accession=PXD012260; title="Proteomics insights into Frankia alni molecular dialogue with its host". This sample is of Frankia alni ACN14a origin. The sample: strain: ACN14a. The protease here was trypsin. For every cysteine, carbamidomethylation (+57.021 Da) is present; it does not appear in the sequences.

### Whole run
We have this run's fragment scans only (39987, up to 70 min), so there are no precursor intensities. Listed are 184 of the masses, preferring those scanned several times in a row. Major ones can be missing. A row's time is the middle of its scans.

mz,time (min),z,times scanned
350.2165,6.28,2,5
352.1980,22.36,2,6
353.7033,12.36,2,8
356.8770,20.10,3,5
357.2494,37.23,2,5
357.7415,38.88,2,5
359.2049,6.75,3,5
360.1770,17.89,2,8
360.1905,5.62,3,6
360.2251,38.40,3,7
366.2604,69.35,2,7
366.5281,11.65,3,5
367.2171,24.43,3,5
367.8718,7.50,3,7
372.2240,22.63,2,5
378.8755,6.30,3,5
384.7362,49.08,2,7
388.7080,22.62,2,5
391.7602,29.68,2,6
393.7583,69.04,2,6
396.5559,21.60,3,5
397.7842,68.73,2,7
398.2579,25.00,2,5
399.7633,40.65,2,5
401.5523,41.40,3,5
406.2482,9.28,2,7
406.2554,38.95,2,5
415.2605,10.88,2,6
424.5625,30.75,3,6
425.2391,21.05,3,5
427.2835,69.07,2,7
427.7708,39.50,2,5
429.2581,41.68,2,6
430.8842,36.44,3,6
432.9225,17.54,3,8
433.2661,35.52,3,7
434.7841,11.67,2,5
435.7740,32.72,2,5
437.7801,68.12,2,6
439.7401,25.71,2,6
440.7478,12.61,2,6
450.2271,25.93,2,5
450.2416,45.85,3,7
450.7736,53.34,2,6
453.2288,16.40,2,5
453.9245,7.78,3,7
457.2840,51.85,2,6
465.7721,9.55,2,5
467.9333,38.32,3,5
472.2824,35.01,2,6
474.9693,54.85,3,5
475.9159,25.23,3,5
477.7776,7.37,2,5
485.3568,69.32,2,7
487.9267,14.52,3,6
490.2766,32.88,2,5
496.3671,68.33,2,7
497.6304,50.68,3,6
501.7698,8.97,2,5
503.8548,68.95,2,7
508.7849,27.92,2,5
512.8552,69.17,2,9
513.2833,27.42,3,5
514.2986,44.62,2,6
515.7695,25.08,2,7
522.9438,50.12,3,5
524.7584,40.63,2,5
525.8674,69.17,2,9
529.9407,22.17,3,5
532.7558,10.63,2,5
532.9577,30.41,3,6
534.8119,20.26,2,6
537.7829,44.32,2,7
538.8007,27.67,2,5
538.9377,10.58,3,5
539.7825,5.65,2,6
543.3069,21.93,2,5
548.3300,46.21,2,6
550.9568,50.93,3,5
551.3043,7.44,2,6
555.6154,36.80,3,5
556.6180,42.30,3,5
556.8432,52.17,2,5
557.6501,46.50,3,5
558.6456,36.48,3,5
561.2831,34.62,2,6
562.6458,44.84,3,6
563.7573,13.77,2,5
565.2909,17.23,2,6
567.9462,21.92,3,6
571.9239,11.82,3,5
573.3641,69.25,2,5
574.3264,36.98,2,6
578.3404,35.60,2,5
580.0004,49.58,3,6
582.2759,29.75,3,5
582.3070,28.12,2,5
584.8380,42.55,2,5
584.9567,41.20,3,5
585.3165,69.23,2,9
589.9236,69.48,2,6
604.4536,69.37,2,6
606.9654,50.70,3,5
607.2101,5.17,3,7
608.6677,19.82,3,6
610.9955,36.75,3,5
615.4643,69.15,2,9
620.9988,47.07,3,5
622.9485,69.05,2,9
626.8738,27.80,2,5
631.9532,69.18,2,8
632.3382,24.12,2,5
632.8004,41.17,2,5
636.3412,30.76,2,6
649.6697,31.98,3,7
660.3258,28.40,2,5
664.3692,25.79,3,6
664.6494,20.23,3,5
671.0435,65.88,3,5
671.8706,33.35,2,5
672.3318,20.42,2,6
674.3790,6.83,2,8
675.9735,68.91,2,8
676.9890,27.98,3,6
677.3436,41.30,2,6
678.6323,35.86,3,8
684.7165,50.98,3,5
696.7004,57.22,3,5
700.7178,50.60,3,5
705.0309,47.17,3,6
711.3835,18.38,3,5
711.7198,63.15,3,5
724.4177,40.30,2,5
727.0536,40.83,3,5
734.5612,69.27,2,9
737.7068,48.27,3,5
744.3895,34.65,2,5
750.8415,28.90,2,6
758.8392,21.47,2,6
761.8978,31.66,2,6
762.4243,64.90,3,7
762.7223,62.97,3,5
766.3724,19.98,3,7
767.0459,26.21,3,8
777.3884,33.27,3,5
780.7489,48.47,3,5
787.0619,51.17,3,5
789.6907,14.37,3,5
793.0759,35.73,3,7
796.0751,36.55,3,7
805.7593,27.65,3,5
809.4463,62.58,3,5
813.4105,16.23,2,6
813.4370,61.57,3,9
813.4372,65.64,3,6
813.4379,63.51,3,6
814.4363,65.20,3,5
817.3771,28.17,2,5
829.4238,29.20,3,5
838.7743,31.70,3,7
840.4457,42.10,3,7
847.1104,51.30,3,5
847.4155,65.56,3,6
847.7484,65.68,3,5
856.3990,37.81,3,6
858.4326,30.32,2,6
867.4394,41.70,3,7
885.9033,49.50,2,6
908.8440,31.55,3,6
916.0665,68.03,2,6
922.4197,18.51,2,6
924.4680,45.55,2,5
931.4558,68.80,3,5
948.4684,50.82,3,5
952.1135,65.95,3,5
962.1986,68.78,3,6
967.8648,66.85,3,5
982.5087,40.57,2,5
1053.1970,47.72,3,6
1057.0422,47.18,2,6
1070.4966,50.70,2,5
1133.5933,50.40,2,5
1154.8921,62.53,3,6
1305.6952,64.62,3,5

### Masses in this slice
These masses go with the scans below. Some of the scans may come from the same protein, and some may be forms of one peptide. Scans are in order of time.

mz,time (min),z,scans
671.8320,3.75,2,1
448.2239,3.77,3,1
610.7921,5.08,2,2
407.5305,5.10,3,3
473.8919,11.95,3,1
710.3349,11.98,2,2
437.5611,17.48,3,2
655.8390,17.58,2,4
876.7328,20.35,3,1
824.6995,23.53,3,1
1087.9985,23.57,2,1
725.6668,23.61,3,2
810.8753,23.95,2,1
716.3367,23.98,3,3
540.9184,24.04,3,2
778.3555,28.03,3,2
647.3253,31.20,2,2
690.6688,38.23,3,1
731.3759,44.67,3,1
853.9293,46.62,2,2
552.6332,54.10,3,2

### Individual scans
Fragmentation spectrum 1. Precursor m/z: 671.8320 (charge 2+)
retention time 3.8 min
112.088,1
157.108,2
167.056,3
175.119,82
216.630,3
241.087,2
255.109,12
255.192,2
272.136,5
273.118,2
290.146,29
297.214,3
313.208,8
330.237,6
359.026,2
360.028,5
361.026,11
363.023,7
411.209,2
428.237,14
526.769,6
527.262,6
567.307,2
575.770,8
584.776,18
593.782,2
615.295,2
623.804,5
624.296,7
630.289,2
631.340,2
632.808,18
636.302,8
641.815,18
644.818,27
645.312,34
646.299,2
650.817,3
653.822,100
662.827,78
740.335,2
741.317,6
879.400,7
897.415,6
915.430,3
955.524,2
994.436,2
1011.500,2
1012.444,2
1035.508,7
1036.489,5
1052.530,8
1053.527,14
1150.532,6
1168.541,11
Match: RRDERPGADDR [0.99]
Source protein: FHA domain-containing protein (FRAAL6520, Q0RBP1)
Fragment matches:
112.09: R-NH3 immonium
157.11: y_1-H2O
175.12: y_1
272.14: y_2-H2O
273.12: y_2-NH3
290.15: y_2
313.21: b_2
411.21: b_3-NH3
428.24: b_3
527.26: b_9^2
575.77: b_10-H2O^2
584.78: b_10^2
593.78: y_10^2
630.29: y_6
662.83: parent-H2O^2
897.42: y_8-H2O
915.43: y_8
1012.44: y_9-H2O
1035.51: b_9-H2O
1036.49: b_9-NH3
1053.53: b_9
1150.53: b_10-H2O
1168.54: b_10

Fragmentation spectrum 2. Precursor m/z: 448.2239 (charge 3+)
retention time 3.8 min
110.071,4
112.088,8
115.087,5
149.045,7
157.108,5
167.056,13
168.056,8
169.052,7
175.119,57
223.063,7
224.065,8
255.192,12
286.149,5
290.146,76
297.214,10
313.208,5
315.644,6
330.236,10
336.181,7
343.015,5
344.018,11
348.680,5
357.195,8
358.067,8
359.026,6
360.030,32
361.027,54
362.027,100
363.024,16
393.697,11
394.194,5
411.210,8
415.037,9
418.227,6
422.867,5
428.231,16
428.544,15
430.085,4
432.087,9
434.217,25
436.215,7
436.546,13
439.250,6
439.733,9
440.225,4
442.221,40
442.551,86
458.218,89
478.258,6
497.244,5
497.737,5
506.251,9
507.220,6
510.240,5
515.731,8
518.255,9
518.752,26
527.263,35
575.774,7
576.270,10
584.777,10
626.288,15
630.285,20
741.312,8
Same neutral mass as scan 1, at another charge and at about the same time. Shared peaks include scan 1's b_2, b_9^2, b_10^2, y_1, y_2 and y_6.
Match: RRDERPGADDR [0.99]
Source protein: FHA domain-containing protein (FRAAL6520, Q0RBP1)
Fragment matches:
112.09: R-NH3 immonium
157.11: b_2^2
175.12: y_1
286.15: int(ER)
290.15: y_2
313.21: b_2
315.64: y_6^2
348.68: b_5-NH3^2
357.20: b_5^2
393.70: y_7^2
411.21: b_3-NH3
440.23: int(ERPG)
442.22: parent-H2O^3
442.55: parent-NH3^3
458.22: y_8^2
507.22: y_9-NH3^2
515.73: y_9^2
518.26: b_9-H2O^2
518.75: b_9-NH3^2
527.26: b_9^2
575.77: b_10-H2O^2
576.27: b_10-NH3^2
584.78: b_10^2
630.29: y_6

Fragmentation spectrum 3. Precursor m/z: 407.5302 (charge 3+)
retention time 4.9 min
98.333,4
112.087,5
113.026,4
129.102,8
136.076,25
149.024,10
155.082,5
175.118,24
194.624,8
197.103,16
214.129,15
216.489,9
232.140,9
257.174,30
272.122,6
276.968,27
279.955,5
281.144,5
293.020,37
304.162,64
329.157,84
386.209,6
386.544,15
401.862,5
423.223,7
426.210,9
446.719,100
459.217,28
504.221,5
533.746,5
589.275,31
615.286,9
Match: GRDPYGRDER [0.99]
Source protein: FHA domain-containing protein (FRAAL6520, Q0RBP1)
Fragment matches:
112.09: R-NH3 immonium
136.08: Y immonium
175.12: y_1
197.10: b_2-NH3
214.13: b_2
304.16: y_2
329.16: b_3
401.86: parent-NH3^3
426.21: b_4
446.72: y_7^2
459.22: b_8^2
504.22: y_8^2
589.28: b_5
615.29: y_5-NH3

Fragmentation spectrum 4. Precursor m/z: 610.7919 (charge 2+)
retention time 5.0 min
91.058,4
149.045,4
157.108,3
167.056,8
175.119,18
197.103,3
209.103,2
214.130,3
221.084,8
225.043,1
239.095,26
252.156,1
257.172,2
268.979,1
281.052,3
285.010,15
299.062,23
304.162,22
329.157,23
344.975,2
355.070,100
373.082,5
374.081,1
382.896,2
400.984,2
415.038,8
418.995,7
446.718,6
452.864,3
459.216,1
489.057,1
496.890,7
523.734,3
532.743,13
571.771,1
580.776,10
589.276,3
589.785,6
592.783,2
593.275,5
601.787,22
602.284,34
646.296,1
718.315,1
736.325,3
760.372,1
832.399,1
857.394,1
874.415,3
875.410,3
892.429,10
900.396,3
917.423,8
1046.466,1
Same neutral mass as scan 3, in a different charge state and at about the same time. Shared peaks include scan 3's b_2, b_3, b_5, b_8^2, y_1, y_2 and y_7^2.
Match: GRDPYGRDER [0.99]
Source protein: FHA domain-containing protein (FRAAL6520, Q0RBP1)
Fragment matches:
157.11: y_1-H2O
175.12: y_1
197.10: b_2-NH3
214.13: b_2
304.16: y_2
329.16: b_3
446.72: y_7^2
459.22: b_8^2
523.73: b_9^2
589.28: b_5
601.79: parent-H2O^2
602.28: parent-NH3^2
646.30: b_6
718.32: int(PYGRDE)
874.42: y_7-H2O
875.41: y_7-NH3
892.43: y_7
900.40: b_8-NH3
917.42: b_8
1046.47: b_9

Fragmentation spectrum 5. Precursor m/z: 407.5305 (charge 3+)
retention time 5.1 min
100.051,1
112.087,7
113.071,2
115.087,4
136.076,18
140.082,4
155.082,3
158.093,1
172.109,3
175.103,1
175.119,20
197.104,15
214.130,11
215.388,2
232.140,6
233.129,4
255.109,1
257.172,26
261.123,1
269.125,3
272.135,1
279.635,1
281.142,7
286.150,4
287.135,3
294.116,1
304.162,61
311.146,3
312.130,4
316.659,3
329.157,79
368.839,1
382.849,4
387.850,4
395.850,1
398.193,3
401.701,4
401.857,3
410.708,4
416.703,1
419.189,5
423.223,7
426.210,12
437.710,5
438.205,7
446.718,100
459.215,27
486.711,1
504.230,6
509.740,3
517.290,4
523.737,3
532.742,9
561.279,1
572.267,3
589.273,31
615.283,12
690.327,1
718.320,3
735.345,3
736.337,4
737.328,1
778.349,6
Same neutral mass as scan 4, at another charge and at about the same time. The peaks in common include that scan's b_2, b_3, b_5, b_8^2, b_9^2, y_1, y_2 and y_7^2.
Match: GRDPYGRDER [0.99]
Source protein: FHA domain-containing protein (FRAAL6520, Q0RBP1)
Fragment matches:
112.09: R-NH3 immonium
136.08: Y immonium
158.09: y_1-NH3
175.12: y_1
197.10: b_2-NH3
214.13: b_2
233.13: int(PY-CO)
261.12: int(PY)
272.14: int(RD)
279.64: y_4-NH3^2
286.15: y_2-H2O
287.14: y_2-NH3
304.16: y_2
311.15: b_3-H2O
312.13: b_3-NH3
316.66: y_5^2
329.16: b_3
398.19: y_6^2
401.70: b_7^2
401.86: parent-NH3^3
419.19: y_3
426.21: b_4
437.71: y_7-H2O^2
438.21: y_7-NH3^2
446.72: y_7^2
459.22: b_8^2
504.23: y_8^2
523.74: b_9^2
561.28: a_5
589.27: b_5
615.28: y_5-NH3
718.32: int(PYGRDE)
778.35: y_6-NH3

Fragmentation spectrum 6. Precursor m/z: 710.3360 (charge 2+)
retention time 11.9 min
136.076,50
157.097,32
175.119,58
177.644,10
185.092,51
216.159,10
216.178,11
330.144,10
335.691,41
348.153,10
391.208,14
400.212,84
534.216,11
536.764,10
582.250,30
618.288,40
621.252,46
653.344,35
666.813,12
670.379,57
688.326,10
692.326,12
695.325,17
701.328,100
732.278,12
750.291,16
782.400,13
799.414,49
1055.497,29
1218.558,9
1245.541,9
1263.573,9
Match: SPYGTDEPGGQRR [0.99]
Source protein: FHA domain-containing protein (FRAAL6520, Q0RBP1)
Fragment matches:
136.08: Y immonium
157.10: a_2
175.12: y_1
185.09: b_2
330.14: b_3-H2O
335.69: y_6^2
348.15: b_3
391.21: y_7-H2O^2
400.21: y_7^2
534.22: int(PYGTD)
536.76: y_10^2
618.29: y_11^2
621.25: b_6
653.34: y_6-NH3
666.81: y_12^2
670.38: y_6
701.33: parent-H2O^2
732.28: b_7-H2O
750.29: b_7
782.40: y_7-NH3
799.41: y_7
1055.50: y_10-NH3
1218.56: y_11-NH3
1245.54: b_12

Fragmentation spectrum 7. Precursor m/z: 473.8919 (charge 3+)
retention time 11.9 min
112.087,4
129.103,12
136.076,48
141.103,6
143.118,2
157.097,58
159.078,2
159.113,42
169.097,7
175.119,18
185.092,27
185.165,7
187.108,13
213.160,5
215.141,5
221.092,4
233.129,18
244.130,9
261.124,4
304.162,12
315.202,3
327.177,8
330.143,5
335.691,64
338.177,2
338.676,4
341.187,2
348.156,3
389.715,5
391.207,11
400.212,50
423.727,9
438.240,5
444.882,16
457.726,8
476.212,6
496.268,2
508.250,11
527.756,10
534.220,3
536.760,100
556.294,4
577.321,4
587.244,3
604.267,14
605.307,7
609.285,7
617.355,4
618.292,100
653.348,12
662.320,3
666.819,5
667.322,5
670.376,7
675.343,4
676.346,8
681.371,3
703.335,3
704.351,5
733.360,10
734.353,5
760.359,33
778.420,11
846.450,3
Same neutral mass as scan 6, in a different charge state and at about the same time. Shared peaks include scan 6's b_3, y_1, y_6, y_6^2, y_7^2, y_10^2, y_11^2 and y_12^2.
Match: SPYGTDEPGGQRR [0.99]
Source protein: FHA domain-containing protein (FRAAL6520, Q0RBP1)
Fragment matches:
112.09: R-NH3 immonium
136.08: Y immonium
157.10: a_2
159.08: int(GT)
175.12: y_1
185.09: b_2
221.09: int(YG)
233.13: int(PY-CO)
261.12: int(PY)
327.18: y_6-NH3^2
330.14: b_3-H2O
335.69: y_6^2
348.16: b_3
391.21: y_7-H2O^2
400.21: y_7^2
444.88: y_12^3
457.73: y_8^2
508.25: y_9^2
527.76: y_10-H2O^2
534.22: int(PYGTD)
536.76: y_10^2
556.29: y_5-NH3
609.29: y_11-H2O^2
618.29: y_11^2
653.35: y_6-NH3
666.82: y_12^2
667.32: y_12^2 isotope
670.38: y_6
Probable second peptide in the scan: SVGVQGDER/2 at m/z 473.73, with b_2 187.11, b_3 244.13, y_2 304.16, y_4 476.21, y_5 604.27, y_6 703.34, y_7 760.36

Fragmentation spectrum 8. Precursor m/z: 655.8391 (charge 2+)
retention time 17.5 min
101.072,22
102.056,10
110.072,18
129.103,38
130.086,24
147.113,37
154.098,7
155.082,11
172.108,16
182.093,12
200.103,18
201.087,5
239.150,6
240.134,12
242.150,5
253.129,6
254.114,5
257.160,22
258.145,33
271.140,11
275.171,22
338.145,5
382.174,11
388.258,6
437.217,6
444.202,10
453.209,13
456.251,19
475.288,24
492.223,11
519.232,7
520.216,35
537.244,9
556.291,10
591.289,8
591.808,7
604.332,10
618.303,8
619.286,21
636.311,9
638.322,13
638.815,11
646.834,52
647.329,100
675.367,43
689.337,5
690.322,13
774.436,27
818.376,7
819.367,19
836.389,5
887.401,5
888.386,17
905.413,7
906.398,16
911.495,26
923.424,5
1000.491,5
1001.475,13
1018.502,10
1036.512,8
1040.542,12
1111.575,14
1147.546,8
Match: QAAEHVAESLQK [0.99]
Source protein: Single-stranded DNA-binding protein (ssb, Q0RAR5)
Fragment matches:
101.07: a_1
102.06: E immonium
110.07: H immonium
129.10: y_1-H2O
130.09: y_1-NH3
147.11: y_1
172.11: a_2
182.09: b_2-H2O
200.10: b_2
201.09: int(AE)
242.15: int(LQ)
253.13: b_3-H2O
254.11: b_3-NH3
257.16: y_2-H2O
258.15: y_2-NH3
271.14: b_3
275.17: y_2
338.15: int(AEH)
382.17: b_4-H2O
388.26: y_3
437.22: int(AEHV)
453.21: b_9-H2O^2
456.25: y_8^2
475.29: y_4
519.23: b_5-H2O
520.22: b_5-NH3
537.24: b_5
556.29: y_10^2
591.81: y_11^2
604.33: y_5
618.30: b_6-H2O
619.29: b_6-NH3
636.31: b_6
646.83: parent-H2O^2
647.33: parent-NH3^2
675.37: y_6
689.34: b_7-H2O
690.32: b_7-NH3
774.44: y_7
818.38: b_8-H2O
819.37: b_8-NH3
836.39: b_8
905.41: b_9-H2O
906.40: b_9-NH3
911.50: y_8
923.42: b_9
1018.50: b_10-H2O
1036.51: b_10
1040.54: y_9
1111.58: y_10
1147.55: b_11-NH3

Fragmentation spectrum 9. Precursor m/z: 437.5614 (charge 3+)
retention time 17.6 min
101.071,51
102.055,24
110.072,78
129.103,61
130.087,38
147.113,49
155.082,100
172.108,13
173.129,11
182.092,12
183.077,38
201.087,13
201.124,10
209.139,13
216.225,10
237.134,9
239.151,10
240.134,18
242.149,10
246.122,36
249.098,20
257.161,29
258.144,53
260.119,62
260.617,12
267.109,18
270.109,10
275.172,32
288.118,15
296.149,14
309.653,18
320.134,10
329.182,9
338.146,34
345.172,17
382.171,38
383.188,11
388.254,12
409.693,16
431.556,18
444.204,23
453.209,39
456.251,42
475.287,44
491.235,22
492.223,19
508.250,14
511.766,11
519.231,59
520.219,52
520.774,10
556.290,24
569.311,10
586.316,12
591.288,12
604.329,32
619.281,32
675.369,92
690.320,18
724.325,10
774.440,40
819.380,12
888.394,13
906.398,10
Same neutral mass as scan 8, in a different charge state and at about the same time. Recurring here: scan 8's y_2, y_3, y_4, y_5, y_6, y_7, y_8^2 and y_10^2.
Match: QAAEHVAESLQK [0.99]
Source protein: Single-stranded DNA-binding protein (ssb, Q0RAR5)
Fragment matches:
101.07: a_1
102.06: E immonium
110.07: H immonium
129.10: y_1-H2O
130.09: y_1-NH3
147.11: y_1
172.11: a_2
173.13: int(SL-CO)
182.09: b_2-H2O
183.08: b_2-NH3
201.09: int(AE)
201.12: int(SL)
209.14: int(HV-CO)
237.13: int(HV)
242.15: int(LQ)
249.10: int(EH-H2O)
257.16: y_2-H2O
258.14: y_2-NH3
260.12: b_5-H2O^2
267.11: int(EH)
270.11: int(AES-H2O)
275.17: y_2
288.12: int(AES)
309.65: b_6-H2O^2
320.13: int(AEH-H2O)
329.18: y_6-H2O^2
338.15: int(AEH)
345.17: b_7-H2O^2
382.17: b_4-H2O
388.25: y_3
409.69: b_8-H2O^2
431.56: parent-H2O^3
453.21: b_9-H2O^2
456.25: y_8^2
475.29: y_4
511.77: y_9-H2O^2
519.23: b_5-H2O
520.22: b_5-NH3
520.77: y_9^2
556.29: y_10^2
586.32: y_5-H2O
604.33: y_5
619.28: b_6-NH3
675.37: y_6
690.32: b_7-NH3
774.44: y_7
906.40: b_9-NH3

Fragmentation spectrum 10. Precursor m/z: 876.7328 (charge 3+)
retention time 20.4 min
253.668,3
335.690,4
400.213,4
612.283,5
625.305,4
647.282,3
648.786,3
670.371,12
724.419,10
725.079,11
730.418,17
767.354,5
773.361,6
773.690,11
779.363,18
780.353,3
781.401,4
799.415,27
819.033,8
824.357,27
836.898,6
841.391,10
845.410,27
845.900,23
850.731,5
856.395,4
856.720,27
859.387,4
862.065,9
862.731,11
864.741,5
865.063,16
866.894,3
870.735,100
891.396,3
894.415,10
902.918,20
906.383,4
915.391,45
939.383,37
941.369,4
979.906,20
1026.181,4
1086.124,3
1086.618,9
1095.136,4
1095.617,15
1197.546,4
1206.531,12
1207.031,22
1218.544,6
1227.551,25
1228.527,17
Against scan 6, this peptide measures about 1208.52 Da heavier. The peaks in common include that scan's y_6, y_6^2, y_7 and y_7^2.
Match: YEYRPDDGGRSPYGTDEPGGQRR [0.90]
Source protein: FHA domain-containing protein (FRAAL6520, Q0RBP1)
Fragment matches:
335.69: y_6^2
400.21: y_7^2
612.28: b_4
648.79: b_11^2
670.37: y_6
779.36: y_21^3
781.40: y_7-H2O
799.42: y_7
824.36: b_6
836.90: y_16-NH3^2
845.41: y_16^2
870.74: parent-H2O^3
894.42: y_17-NH3^2
902.92: y_17^2
906.38: b_16-H2O^2
915.39: b_16^2
939.38: b_7
979.91: b_17^2
1218.54: y_11-NH3
1227.55: b_22^2

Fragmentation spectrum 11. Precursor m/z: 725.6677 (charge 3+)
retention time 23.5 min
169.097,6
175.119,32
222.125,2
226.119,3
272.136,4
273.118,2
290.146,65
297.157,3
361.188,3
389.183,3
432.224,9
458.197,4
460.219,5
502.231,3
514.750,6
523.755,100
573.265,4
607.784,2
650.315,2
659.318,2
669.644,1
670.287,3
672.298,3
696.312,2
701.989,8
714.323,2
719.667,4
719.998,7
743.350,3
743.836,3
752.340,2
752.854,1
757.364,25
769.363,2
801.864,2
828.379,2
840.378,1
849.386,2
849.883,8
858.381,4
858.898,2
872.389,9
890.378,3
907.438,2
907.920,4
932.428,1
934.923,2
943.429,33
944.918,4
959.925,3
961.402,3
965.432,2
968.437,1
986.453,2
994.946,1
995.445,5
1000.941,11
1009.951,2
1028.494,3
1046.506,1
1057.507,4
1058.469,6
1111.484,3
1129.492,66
Match: APAGYPDADRDPYGRAPDDR [0.99]
Source protein: FHA domain-containing protein (FRAAL6520, Q0RBP1)
Fragment matches:
169.10: b_2
175.12: y_1
222.13: b_3-H2O
226.12: int(PAG)
272.14: y_2-H2O
273.12: y_2-NH3
290.15: y_2
297.16: b_4
389.18: int(PAGY)
432.22: a_5
458.20: int(DADR)
460.22: b_5
502.23: y_4
514.75: y_9-H2O^2
523.76: y_9^2
573.27: y_5
650.32: y_11-H2O^2
659.32: y_11^2
672.30: b_7
701.99: y_19^3
719.67: parent-H2O^3
720.00: parent-NH3^3
743.84: y_13-NH3^2
769.36: y_7-NH3
801.86: b_15^2
828.38: b_16-H2O^2
849.39: y_15-H2O^2
849.88: y_15-NH3^2
858.38: y_15^2
932.43: y_8-NH3
934.92: b_18-NH3^2
943.43: b_18^2
959.93: y_17-NH3^2
968.44: y_17^2
994.95: y_18-H2O^2
995.45: y_18-NH3^2
1000.94: b_19^2
1028.49: y_9-H2O
1046.51: y_9
1111.48: b_11-H2O
1129.49: b_11

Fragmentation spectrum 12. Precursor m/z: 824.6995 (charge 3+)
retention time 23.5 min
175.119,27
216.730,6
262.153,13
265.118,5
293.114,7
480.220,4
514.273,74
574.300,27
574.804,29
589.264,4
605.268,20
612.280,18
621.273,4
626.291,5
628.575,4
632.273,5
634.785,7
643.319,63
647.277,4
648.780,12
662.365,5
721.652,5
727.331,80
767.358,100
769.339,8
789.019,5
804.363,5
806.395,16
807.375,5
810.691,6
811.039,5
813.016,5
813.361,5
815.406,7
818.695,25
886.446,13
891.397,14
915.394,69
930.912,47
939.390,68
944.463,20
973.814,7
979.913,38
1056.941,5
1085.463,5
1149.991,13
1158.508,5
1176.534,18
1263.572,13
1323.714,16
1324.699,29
Against scan 10, this peptide measures about 156.10 Da lighter. Shared peaks include that scan's b_4, b_7, b_11^2, b_16^2 and b_17^2. Moved by the same mass, divided by the ion's charge: scan 10's y_6 to 514.27 (y_5 here), y_7 to 643.32 (y_6 here), y_16^2 to 767.36 (y_15^2 here), y_21^3 to 727.33 (y_20^3 here).
Match: YEYRPDDGGRSPYGTDEPGGQR [0.90]
Source protein: FHA domain-containing protein (FRAAL6520, Q0RBP1)
Fragment matches:
175.12: y_1
265.12: a_2
293.11: b_2
514.27: y_5
605.27: b_10^2
612.28: b_4
626.29: y_6-NH3
643.32: y_6
648.78: b_11^2
727.33: y_20^3
767.36: y_15^2
818.70: parent-H2O^3
915.39: b_16^2
930.91: y_18^2
939.39: b_7
979.91: b_17^2
1056.94: b_19^2
1085.46: b_20^2
1158.51: y_11-H2O
1176.53: y_11
1263.57: y_12

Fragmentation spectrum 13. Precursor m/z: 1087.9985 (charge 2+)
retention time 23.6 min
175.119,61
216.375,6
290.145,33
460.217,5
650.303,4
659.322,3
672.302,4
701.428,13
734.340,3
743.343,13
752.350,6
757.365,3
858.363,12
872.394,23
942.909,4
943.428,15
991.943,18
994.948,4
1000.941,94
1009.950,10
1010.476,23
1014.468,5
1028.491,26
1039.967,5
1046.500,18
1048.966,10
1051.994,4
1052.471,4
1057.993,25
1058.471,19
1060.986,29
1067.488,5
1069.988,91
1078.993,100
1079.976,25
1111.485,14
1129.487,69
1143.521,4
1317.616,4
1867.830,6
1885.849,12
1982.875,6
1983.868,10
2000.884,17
The same neutral mass as scan 11, in a different charge state and at about the same time. Shared peaks include that scan's b_7, b_11, b_18^2, b_19^2, y_1, y_2, y_9 and y_11^2.
Match: APAGYPDADRDPYGRAPDDR [0.90]
Source protein: FHA domain-containing protein (FRAAL6520, Q0RBP1)
Fragment matches:
175.12: y_1
290.15: y_2
460.22: b_5
650.30: y_11-H2O^2
659.32: y_11^2
672.30: b_7
743.34: b_8
752.35: y_13^2
858.36: b_9
943.43: b_18^2
991.94: b_19-H2O^2
994.95: y_18-H2O^2
1000.94: b_19^2
1014.47: b_10
1028.49: y_9-H2O
1046.50: y_9
1052.47: y_19^2
1078.99: parent-H2O^2
1111.49: b_11-H2O
1129.49: b_11
1143.52: y_10-H2O
1317.62: y_11
1867.83: b_18-H2O
1885.85: b_18
1982.88: b_19-H2O
1983.87: b_19-NH3
2000.88: b_19

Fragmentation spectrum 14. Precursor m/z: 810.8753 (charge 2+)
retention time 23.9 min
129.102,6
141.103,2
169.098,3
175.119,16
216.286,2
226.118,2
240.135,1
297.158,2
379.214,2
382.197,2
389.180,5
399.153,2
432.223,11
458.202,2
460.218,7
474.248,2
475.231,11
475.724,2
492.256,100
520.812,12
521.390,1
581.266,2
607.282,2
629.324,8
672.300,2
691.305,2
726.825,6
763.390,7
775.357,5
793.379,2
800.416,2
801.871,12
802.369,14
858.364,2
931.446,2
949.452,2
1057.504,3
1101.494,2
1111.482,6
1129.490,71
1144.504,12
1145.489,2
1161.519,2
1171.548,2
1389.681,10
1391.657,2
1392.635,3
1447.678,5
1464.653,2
Compared with scan 11, this peptide measures about 554.25 Da lighter. The peaks in common include scan 11's b_2, b_4, b_5, b_7, b_11 and y_1. Shifted by that mass, divided by the ion's charge: scan 11's y_9 to 492.26 (y_4 here), y_15^2 to 581.27 (y_10^2 here), y_17^2 to 691.31 (y_12^2 here).
Match: APAGYPDADRDPYGR [0.99]
Source protein: FHA domain-containing protein (FRAAL6520, Q0RBP1)
Fragment matches:
141.10: a_2
169.10: b_2
175.12: y_1
226.12: int(PAG)
240.14: b_3
297.16: b_4
389.18: int(PAGY)
399.15: int(PDAD)
432.22: a_5
458.20: int(DADR)
460.22: b_5
474.25: y_4-H2O
475.23: y_8^2
492.26: y_4
581.27: y_10^2
607.28: y_5
672.30: b_7
691.31: y_12^2
726.83: y_13^2
763.39: y_6
775.36: y_14^2
801.87: parent-H2O^2
802.37: parent-NH3^2
858.36: b_9
931.45: y_8-H2O
949.45: y_8
1101.49: a_11
1111.48: b_11-H2O
1129.49: b_11
1144.50: y_10-NH3
1161.52: y_10

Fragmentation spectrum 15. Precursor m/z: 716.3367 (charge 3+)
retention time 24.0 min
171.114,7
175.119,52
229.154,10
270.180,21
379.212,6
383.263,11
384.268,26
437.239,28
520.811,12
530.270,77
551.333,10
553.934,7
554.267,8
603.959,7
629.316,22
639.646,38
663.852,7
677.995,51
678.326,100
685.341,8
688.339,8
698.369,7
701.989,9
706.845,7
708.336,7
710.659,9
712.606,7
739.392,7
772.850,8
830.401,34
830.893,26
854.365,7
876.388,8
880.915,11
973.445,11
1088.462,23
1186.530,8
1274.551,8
Match: DDRTPGAYPDADRGGYPPAR [0.90]
Source protein: FHA domain-containing protein (FRAAL6520, Q0RBP1)
Fragment matches:
175.12: y_1
437.24: y_8^2
530.27: y_10^2
678.00: y_19^3
678.33: y_19^3 isotope
710.66: parent-NH3^3
772.85: b_15^2
830.40: y_16^2
854.37: b_16^2
876.39: b_8
880.92: y_17^2
973.45: b_9
1088.46: b_10
1274.55: b_12

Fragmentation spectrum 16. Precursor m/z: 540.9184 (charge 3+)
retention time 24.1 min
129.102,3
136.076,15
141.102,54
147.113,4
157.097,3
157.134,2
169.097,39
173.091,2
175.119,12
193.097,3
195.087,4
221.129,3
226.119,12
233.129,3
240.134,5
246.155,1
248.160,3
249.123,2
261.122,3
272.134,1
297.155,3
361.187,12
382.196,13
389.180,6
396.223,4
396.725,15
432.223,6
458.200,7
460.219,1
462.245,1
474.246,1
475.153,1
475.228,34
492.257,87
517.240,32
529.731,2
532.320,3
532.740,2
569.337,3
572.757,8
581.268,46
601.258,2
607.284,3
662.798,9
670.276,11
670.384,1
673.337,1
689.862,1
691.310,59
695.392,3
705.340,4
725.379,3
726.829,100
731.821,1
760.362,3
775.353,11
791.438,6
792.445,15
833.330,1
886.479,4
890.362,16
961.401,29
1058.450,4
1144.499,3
The same neutral mass as scan 14, in a different charge state and at about the same time. Shared peaks include that scan's y_1, y_4, y_5, y_8^2, y_10^2, y_12^2, y_13^2 and y_14^2.
Match: APAGYPDADRDPYGR [0.99]
Source protein: FHA domain-containing protein (FRAAL6520, Q0RBP1)
Fragment matches:
136.08: Y immonium
141.10: a_2
169.10: b_2
175.12: y_1
226.12: int(PAG)
233.13: int(YP-CO)
240.13: b_3
261.12: int(YP)
272.13: int(DR)
297.16: b_4
382.20: y_6^2
389.18: int(PAGY)
432.22: a_5
458.20: int(DADR)
460.22: b_5
474.25: y_4-H2O
475.23: y_8^2
492.26: y_4
517.24: y_14^3
532.74: y_9^2
572.76: y_10-NH3^2
581.27: y_10^2
601.26: int(PAGYPD)
607.28: y_5
662.80: y_11^2
670.28: int(PDADRD)
691.31: y_12^2
726.83: y_13^2
775.35: y_14^2
1144.50: y_10-NH3

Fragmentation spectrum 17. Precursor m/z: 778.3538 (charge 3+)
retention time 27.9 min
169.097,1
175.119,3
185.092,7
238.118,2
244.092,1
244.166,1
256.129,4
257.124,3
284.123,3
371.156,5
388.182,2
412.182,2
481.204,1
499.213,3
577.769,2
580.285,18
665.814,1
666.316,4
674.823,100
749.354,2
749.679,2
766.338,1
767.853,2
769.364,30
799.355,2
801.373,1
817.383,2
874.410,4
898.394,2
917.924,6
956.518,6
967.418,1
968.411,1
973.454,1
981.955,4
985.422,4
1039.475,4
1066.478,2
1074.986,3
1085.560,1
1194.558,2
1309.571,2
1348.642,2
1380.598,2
Match: SPADQSNVADPPRGGDPYGGYGR [0.99]
Source protein: FHA domain-containing protein (FRAAL6520, Q0RBP1)
Fragment matches:
169.10: int(PA)
175.12: y_1
185.09: b_2
238.12: b_3-H2O
244.09: int(DQ)
256.13: b_3
284.12: int(PAD)
371.16: b_4
412.18: int(PADQ)
481.20: b_5-H2O
499.21: b_5
577.77: y_11^2
580.29: int(PPRGGD)
665.81: y_13-H2O^2
666.32: y_13-NH3^2
674.82: y_13^2
767.85: y_15^2
769.36: y_7
799.36: b_8
817.38: y_16^2
874.41: y_17^2
917.92: y_18^2
967.42: b_10-H2O
973.45: y_19-NH3^2
981.96: y_19^2
985.42: b_10
1039.48: y_20^2
1066.48: y_21-NH3^2
1074.99: y_21^2
1348.64: y_13

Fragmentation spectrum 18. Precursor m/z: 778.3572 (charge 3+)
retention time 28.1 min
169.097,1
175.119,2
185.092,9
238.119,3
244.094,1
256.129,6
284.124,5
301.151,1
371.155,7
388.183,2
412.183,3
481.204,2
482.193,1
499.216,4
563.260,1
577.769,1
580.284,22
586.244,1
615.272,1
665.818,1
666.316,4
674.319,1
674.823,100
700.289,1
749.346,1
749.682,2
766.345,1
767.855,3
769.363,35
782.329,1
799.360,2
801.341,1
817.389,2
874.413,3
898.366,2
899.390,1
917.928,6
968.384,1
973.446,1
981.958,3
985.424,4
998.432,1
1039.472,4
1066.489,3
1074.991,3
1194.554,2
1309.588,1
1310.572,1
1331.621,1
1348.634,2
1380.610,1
The same precursor as scan 17 and at about the same time. The peaks in common include that scan's y_13^2, y_15^2, y_16^2, y_17^2, y_18^2, y_19^2, y_20^2 and y_21^2.
Match: SPADQSNVADPPRGGDPYGGYGR [0.99]
Source protein: FHA domain-containing protein (FRAAL6520, Q0RBP1)
Fragment matches:
169.10: int(PA)
175.12: y_1
185.09: b_2
238.12: b_3-H2O
244.09: int(DQ)
256.13: b_3
284.12: int(PAD)
301.15: int(SNV)
371.16: b_4
412.18: int(PADQ)
481.20: b_5-H2O
482.19: b_5-NH3
499.22: b_5
577.77: y_11^2
580.28: int(PPRGGD)
586.24: b_6
665.82: y_13-H2O^2
666.32: y_13-NH3^2
674.82: y_13^2
700.29: b_7
749.35: y_22^3
749.68: y_22^3 isotope
767.86: y_15^2
769.36: y_7
782.33: b_8-NH3
799.36: b_8
817.39: y_16^2
874.41: y_17^2
917.93: y_18^2
968.38: b_10-NH3
973.45: y_19-NH3^2
981.96: y_19^2
985.42: b_10
998.43: y_10
1039.47: y_20^2
1074.99: y_21^2
1331.62: y_13-NH3
1348.63: y_13

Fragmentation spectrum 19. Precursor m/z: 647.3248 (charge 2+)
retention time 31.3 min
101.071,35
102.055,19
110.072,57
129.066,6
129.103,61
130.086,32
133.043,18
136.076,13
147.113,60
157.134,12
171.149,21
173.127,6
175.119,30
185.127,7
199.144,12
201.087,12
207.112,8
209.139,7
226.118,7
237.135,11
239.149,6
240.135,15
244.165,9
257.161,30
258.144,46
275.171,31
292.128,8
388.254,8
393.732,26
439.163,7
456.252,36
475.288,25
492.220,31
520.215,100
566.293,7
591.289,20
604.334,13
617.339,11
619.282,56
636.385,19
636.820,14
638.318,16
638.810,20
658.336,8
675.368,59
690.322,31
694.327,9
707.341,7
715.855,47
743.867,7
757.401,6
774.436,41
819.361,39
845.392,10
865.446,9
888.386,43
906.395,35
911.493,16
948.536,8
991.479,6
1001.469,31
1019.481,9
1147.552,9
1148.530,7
Compared with scan 9, this peptide measures about 17.03 Da lighter. The peaks in common include that scan's y_1, y_2, y_3, y_4, y_5, y_6, y_7 and y_8^2.
Match: (pyro)-QAAEHVAESLQK [0.99]
Source protein: Single-stranded DNA-binding protein (ssb, Q0RAR5)
Fragment matches:
101.07: Q immonium
102.06: E immonium
110.07: H immonium
129.10: y_1-H2O
130.09: y_1-NH3
147.11: y_1
201.09: int(AE)
209.14: int(HV-CO)
226.12: a_3
237.14: int(HV)
257.16: y_2-H2O
258.14: y_2-NH3
275.17: y_2
388.25: y_3
456.25: y_8^2
475.29: y_4
492.22: a_5
520.22: b_5
591.29: a_6
604.33: y_5
619.28: b_6
638.32: parent-H2O^2
638.81: parent-NH3^2
658.34: y_6-NH3
675.37: y_6
690.32: b_7
774.44: y_7
819.36: b_8
888.39: b_9-H2O
906.40: b_9
911.49: y_8
991.48: a_10
1001.47: b_10-H2O
1019.48: b_10

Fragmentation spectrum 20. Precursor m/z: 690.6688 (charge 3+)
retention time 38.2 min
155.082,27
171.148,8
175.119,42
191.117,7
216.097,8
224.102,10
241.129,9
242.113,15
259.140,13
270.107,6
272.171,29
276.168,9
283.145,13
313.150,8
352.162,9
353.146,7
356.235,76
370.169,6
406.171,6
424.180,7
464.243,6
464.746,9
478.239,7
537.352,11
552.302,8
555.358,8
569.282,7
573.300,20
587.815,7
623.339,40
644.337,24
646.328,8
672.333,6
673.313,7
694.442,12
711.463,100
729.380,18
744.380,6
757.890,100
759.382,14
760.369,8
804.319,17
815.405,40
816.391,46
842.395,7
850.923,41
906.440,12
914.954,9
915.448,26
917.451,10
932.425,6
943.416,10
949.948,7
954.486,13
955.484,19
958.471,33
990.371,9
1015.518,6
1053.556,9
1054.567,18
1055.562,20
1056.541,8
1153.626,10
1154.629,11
Match: GPSQADGPDAAGGYDPLGIRR [0.99]
Source protein: FHA domain-containing protein (FRAAL6520, Q0RBP1)
Fragment matches:
155.08: b_2
175.12: y_1
216.10: int(SQ)
224.10: b_3-H2O
242.11: b_3
270.11: int(DGP)
313.15: int(PSQ)
352.16: b_4-H2O
353.15: b_4-NH3
356.24: y_6^2
370.17: b_4
424.18: b_5-NH3
537.35: int(PLGIR)
552.30: y_10^2
587.82: y_11^2
623.34: y_12^2
672.33: y_13-NH3^2
694.44: y_6-NH3
711.46: y_6
729.38: y_14^2
757.89: y_15^2
815.41: y_16^2
850.92: y_17^2
906.44: y_18-NH3^2
914.95: y_18^2
949.95: y_19-NH3^2
958.47: y_19^2
Probable second peptide in the scan: LCAARPDGIVVVGDAPAETR/3 at m/z 689.69, with y_2 276.17, y_5 573.30, y_6 644.34, y_8 816.39, y_9 915.45, b_9 954.49, b_10 1053.56

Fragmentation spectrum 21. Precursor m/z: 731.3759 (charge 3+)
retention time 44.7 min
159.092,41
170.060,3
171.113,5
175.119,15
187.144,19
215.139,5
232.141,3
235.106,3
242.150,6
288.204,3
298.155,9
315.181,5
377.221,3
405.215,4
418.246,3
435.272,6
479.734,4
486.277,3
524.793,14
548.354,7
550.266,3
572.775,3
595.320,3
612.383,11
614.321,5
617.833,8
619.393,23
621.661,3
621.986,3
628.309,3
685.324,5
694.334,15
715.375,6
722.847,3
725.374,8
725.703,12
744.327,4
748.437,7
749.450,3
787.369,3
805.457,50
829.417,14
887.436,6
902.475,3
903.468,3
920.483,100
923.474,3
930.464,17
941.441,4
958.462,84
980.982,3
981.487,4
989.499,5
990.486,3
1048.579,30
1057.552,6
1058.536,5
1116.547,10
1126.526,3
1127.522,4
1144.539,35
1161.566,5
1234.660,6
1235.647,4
Match: TLDRQTNEWKDGEALFLR [0.99]
Source protein: Single-stranded DNA-binding protein (ssb, Q0RAR5)
Fragment matches:
159.09: W immonium
175.12: y_1
187.14: a_2
215.14: b_2
288.20: y_2
315.18: int(WK)
418.25: y_3-NH3
435.27: y_3
479.73: b_8^2
524.79: y_9^2
548.35: y_4
572.78: b_9^2
614.32: b_5
617.83: y_10^2
619.39: y_5
628.31: b_10-NH3^2
685.32: b_11-H2O^2
694.33: b_11^2
715.38: b_6
722.85: b_12^2
725.37: parent-H2O^3
725.70: parent-NH3^3
748.44: y_6
787.37: b_13^2
805.46: y_7
829.42: b_7
902.48: y_8-H2O
920.48: y_8
923.47: y_15-NH3^2
930.46: a_8
941.44: b_8-NH3
958.46: b_8
980.98: y_16-NH3^2
981.49: y_16-NH3^2 isotope
989.50: y_16^2
1048.58: y_9
1116.55: a_9
1126.53: b_9-H2O
1127.52: b_9-NH3
1144.54: b_9
1234.66: y_10
Probable second peptide in the scan: AVAYVACDPVALGR/2 at m/z 731.38, with b_2 171.11, y_2 232.14, b_3 242.15, b_4 405.22, y_6 612.38, y_8 887.44, y_10 1057.55

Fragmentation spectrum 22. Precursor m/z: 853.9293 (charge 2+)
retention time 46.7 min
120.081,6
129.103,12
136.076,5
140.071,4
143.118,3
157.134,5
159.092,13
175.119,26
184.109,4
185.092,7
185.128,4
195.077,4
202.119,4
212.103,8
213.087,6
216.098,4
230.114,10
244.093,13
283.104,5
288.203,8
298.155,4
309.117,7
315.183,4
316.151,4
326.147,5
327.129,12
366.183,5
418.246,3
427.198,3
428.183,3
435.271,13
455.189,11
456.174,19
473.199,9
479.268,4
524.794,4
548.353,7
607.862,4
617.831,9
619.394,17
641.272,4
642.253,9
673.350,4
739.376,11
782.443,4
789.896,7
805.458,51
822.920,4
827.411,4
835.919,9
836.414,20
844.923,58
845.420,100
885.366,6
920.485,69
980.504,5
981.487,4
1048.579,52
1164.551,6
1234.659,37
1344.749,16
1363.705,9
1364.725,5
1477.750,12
Against scan 21, this peptide measures about 485.26 Da lighter. The peaks in common include scan 21's y_4, y_5, y_7, y_8, y_9, y_9^2, y_10 and y_10^2. Moved by the same mass: scan 21's b_6 to 230.11 (b_2 here), b_8 to 473.20 (b_4 here).
Match: QTNEWKDGEALFLR [0.99]
Source protein: Single-stranded DNA-binding protein (ssb, Q0RAR5)
Fragment matches:
120.08: F immonium
157.13: int(AL-CO)
159.09: W immonium
175.12: y_1
185.13: int(AL)
202.12: a_2
212.10: b_2-H2O
213.09: b_2-NH3
216.10: int(TN)
230.11: b_2
244.09: int(NE)
288.20: y_2
315.18: int(WK)
326.15: b_3-H2O
327.13: b_3-NH3
418.25: y_3-NH3
435.27: y_3
455.19: b_4-H2O
456.17: b_4-NH3
473.20: b_4
524.79: y_9^2
548.35: y_4
617.83: y_10^2
619.39: y_5
641.27: b_5-H2O
642.25: b_5-NH3
673.35: y_11-H2O^2
739.38: y_12^2
789.90: y_13^2
805.46: y_7
844.92: parent-H2O^2
845.42: parent-NH3^2
920.49: y_8
1048.58: y_9
1234.66: y_10
1363.71: y_11
1477.75: y_12

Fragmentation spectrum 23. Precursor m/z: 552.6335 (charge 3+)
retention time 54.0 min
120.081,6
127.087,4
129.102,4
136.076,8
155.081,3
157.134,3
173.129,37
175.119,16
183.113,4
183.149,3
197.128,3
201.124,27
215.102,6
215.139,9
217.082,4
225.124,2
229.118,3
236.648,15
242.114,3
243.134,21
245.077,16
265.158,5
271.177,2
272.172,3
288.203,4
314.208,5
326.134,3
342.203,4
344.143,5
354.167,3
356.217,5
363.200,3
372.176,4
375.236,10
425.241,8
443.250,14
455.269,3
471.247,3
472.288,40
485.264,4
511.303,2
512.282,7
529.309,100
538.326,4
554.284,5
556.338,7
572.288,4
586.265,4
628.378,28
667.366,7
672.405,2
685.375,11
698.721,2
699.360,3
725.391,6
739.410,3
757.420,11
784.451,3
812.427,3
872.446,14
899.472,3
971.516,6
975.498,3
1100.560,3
Match: TVIELEVDEVGPSLR [0.99]
Source protein: Single-stranded DNA-binding protein (ssb, Q0RAR5)
Fragment matches:
127.09: int(GP-CO)
155.08: int(GP)
173.13: a_2
175.12: y_1
183.11: b_2-H2O
201.12: b_2
215.10: int(VD)
215.14: int(IE-CO)
217.08: int(DE-CO)
225.12: int(IE-H2O)
229.12: int(EV)
236.65: y_4^2
242.11: int(GPS)
243.13: int(IE)
245.08: int(DE)
265.16: y_5^2
271.18: y_2-NH3
288.20: y_2
314.21: b_3
326.13: int(EVD-H2O)
342.20: int(VIE)
344.14: int(EVD)
354.17: int(ELE-H2O)
356.22: int(IEL)
372.18: int(ELE)
375.24: y_3
425.24: b_4-H2O
443.25: b_4
471.25: int(ELEV)
472.29: y_4
485.26: int(IELE)
511.30: y_5-H2O
512.28: y_5-NH3
529.31: y_5
538.33: b_5-H2O
556.34: b_5
628.38: y_6
667.37: b_6-H2O
685.38: b_6
739.41: y_7-H2O
757.42: y_7
784.45: b_7
872.45: y_8
899.47: b_8
971.52: y_9
1100.56: y_10

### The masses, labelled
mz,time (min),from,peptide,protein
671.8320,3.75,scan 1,RRDERPGADDR,FHA domain-containing protein (Q0RBP1)
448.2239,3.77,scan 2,RRDERPGADDR,FHA domain-containing protein (Q0RBP1)
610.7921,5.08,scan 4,GRDPYGRDER,FHA domain-containing protein (Q0RBP1)
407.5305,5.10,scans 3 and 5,GRDPYGRDER,FHA domain-containing protein (Q0RBP1)
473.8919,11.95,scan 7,SPYGTDEPGGQRR,FHA domain-containing protein (Q0RBP1)
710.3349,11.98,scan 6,SPYGTDEPGGQRR,FHA domain-containing protein (Q0RBP1)
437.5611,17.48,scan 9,QAAEHVAESLQK,ssb
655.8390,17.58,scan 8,QAAEHVAESLQK,ssb
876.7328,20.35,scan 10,YEYRPDDGGRSPYGTDEPGGQRR,FHA domain-containing protein (Q0RBP1)
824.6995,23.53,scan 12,YEYRPDDGGRSPYGTDEPGGQR,FHA domain-containing protein (Q0RBP1)
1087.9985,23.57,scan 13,APAGYPDADRDPYGRAPDDR,FHA domain-containing protein (Q0RBP1)
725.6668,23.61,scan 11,APAGYPDADRDPYGRAPDDR,FHA domain-containing protein (Q0RBP1)
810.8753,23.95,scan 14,APAGYPDADRDPYGR,FHA domain-containing protein (Q0RBP1)
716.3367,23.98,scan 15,DDRTPGAYPDADRGGYPPAR,FHA domain-containing protein (Q0RBP1)
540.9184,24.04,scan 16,APAGYPDADRDPYGR,FHA domain-containing protein (Q0RBP1)
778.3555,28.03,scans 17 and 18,SPADQSNVADPPRGGDPYGGYGR,FHA domain-containing protein (Q0RBP1)
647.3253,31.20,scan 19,(pyro)-QAAEHVAESLQK,ssb
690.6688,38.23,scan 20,GPSQADGPDAAGGYDPLGIRR,FHA domain-containing protein (Q0RBP1)
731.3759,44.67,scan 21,TLDRQTNEWKDGEALFLR,ssb
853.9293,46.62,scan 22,QTNEWKDGEALFLR,ssb
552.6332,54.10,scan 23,TVIELEVDEVGPSLR,ssb

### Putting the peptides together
- Scans 1, 2, 3, 4, 5, 6, 7, 10, 11, 12, 13, 14, 15, 16, 17, 18 and 20: 10 peptides of FHA domain-containing protein (FRAAL6520, Q0RBP1). These scans cover residues 27-49, 51-94, 126-136, 140-169 and 246-265 of its 514 residues.
- Scans 8, 9, 19, 21, 22 and 23: 4 peptides of Single-stranded DNA-binding protein (ssb, Q0RAR5). These scans cover residues 39-56, 62-73 and 97-111 of its 187 residues.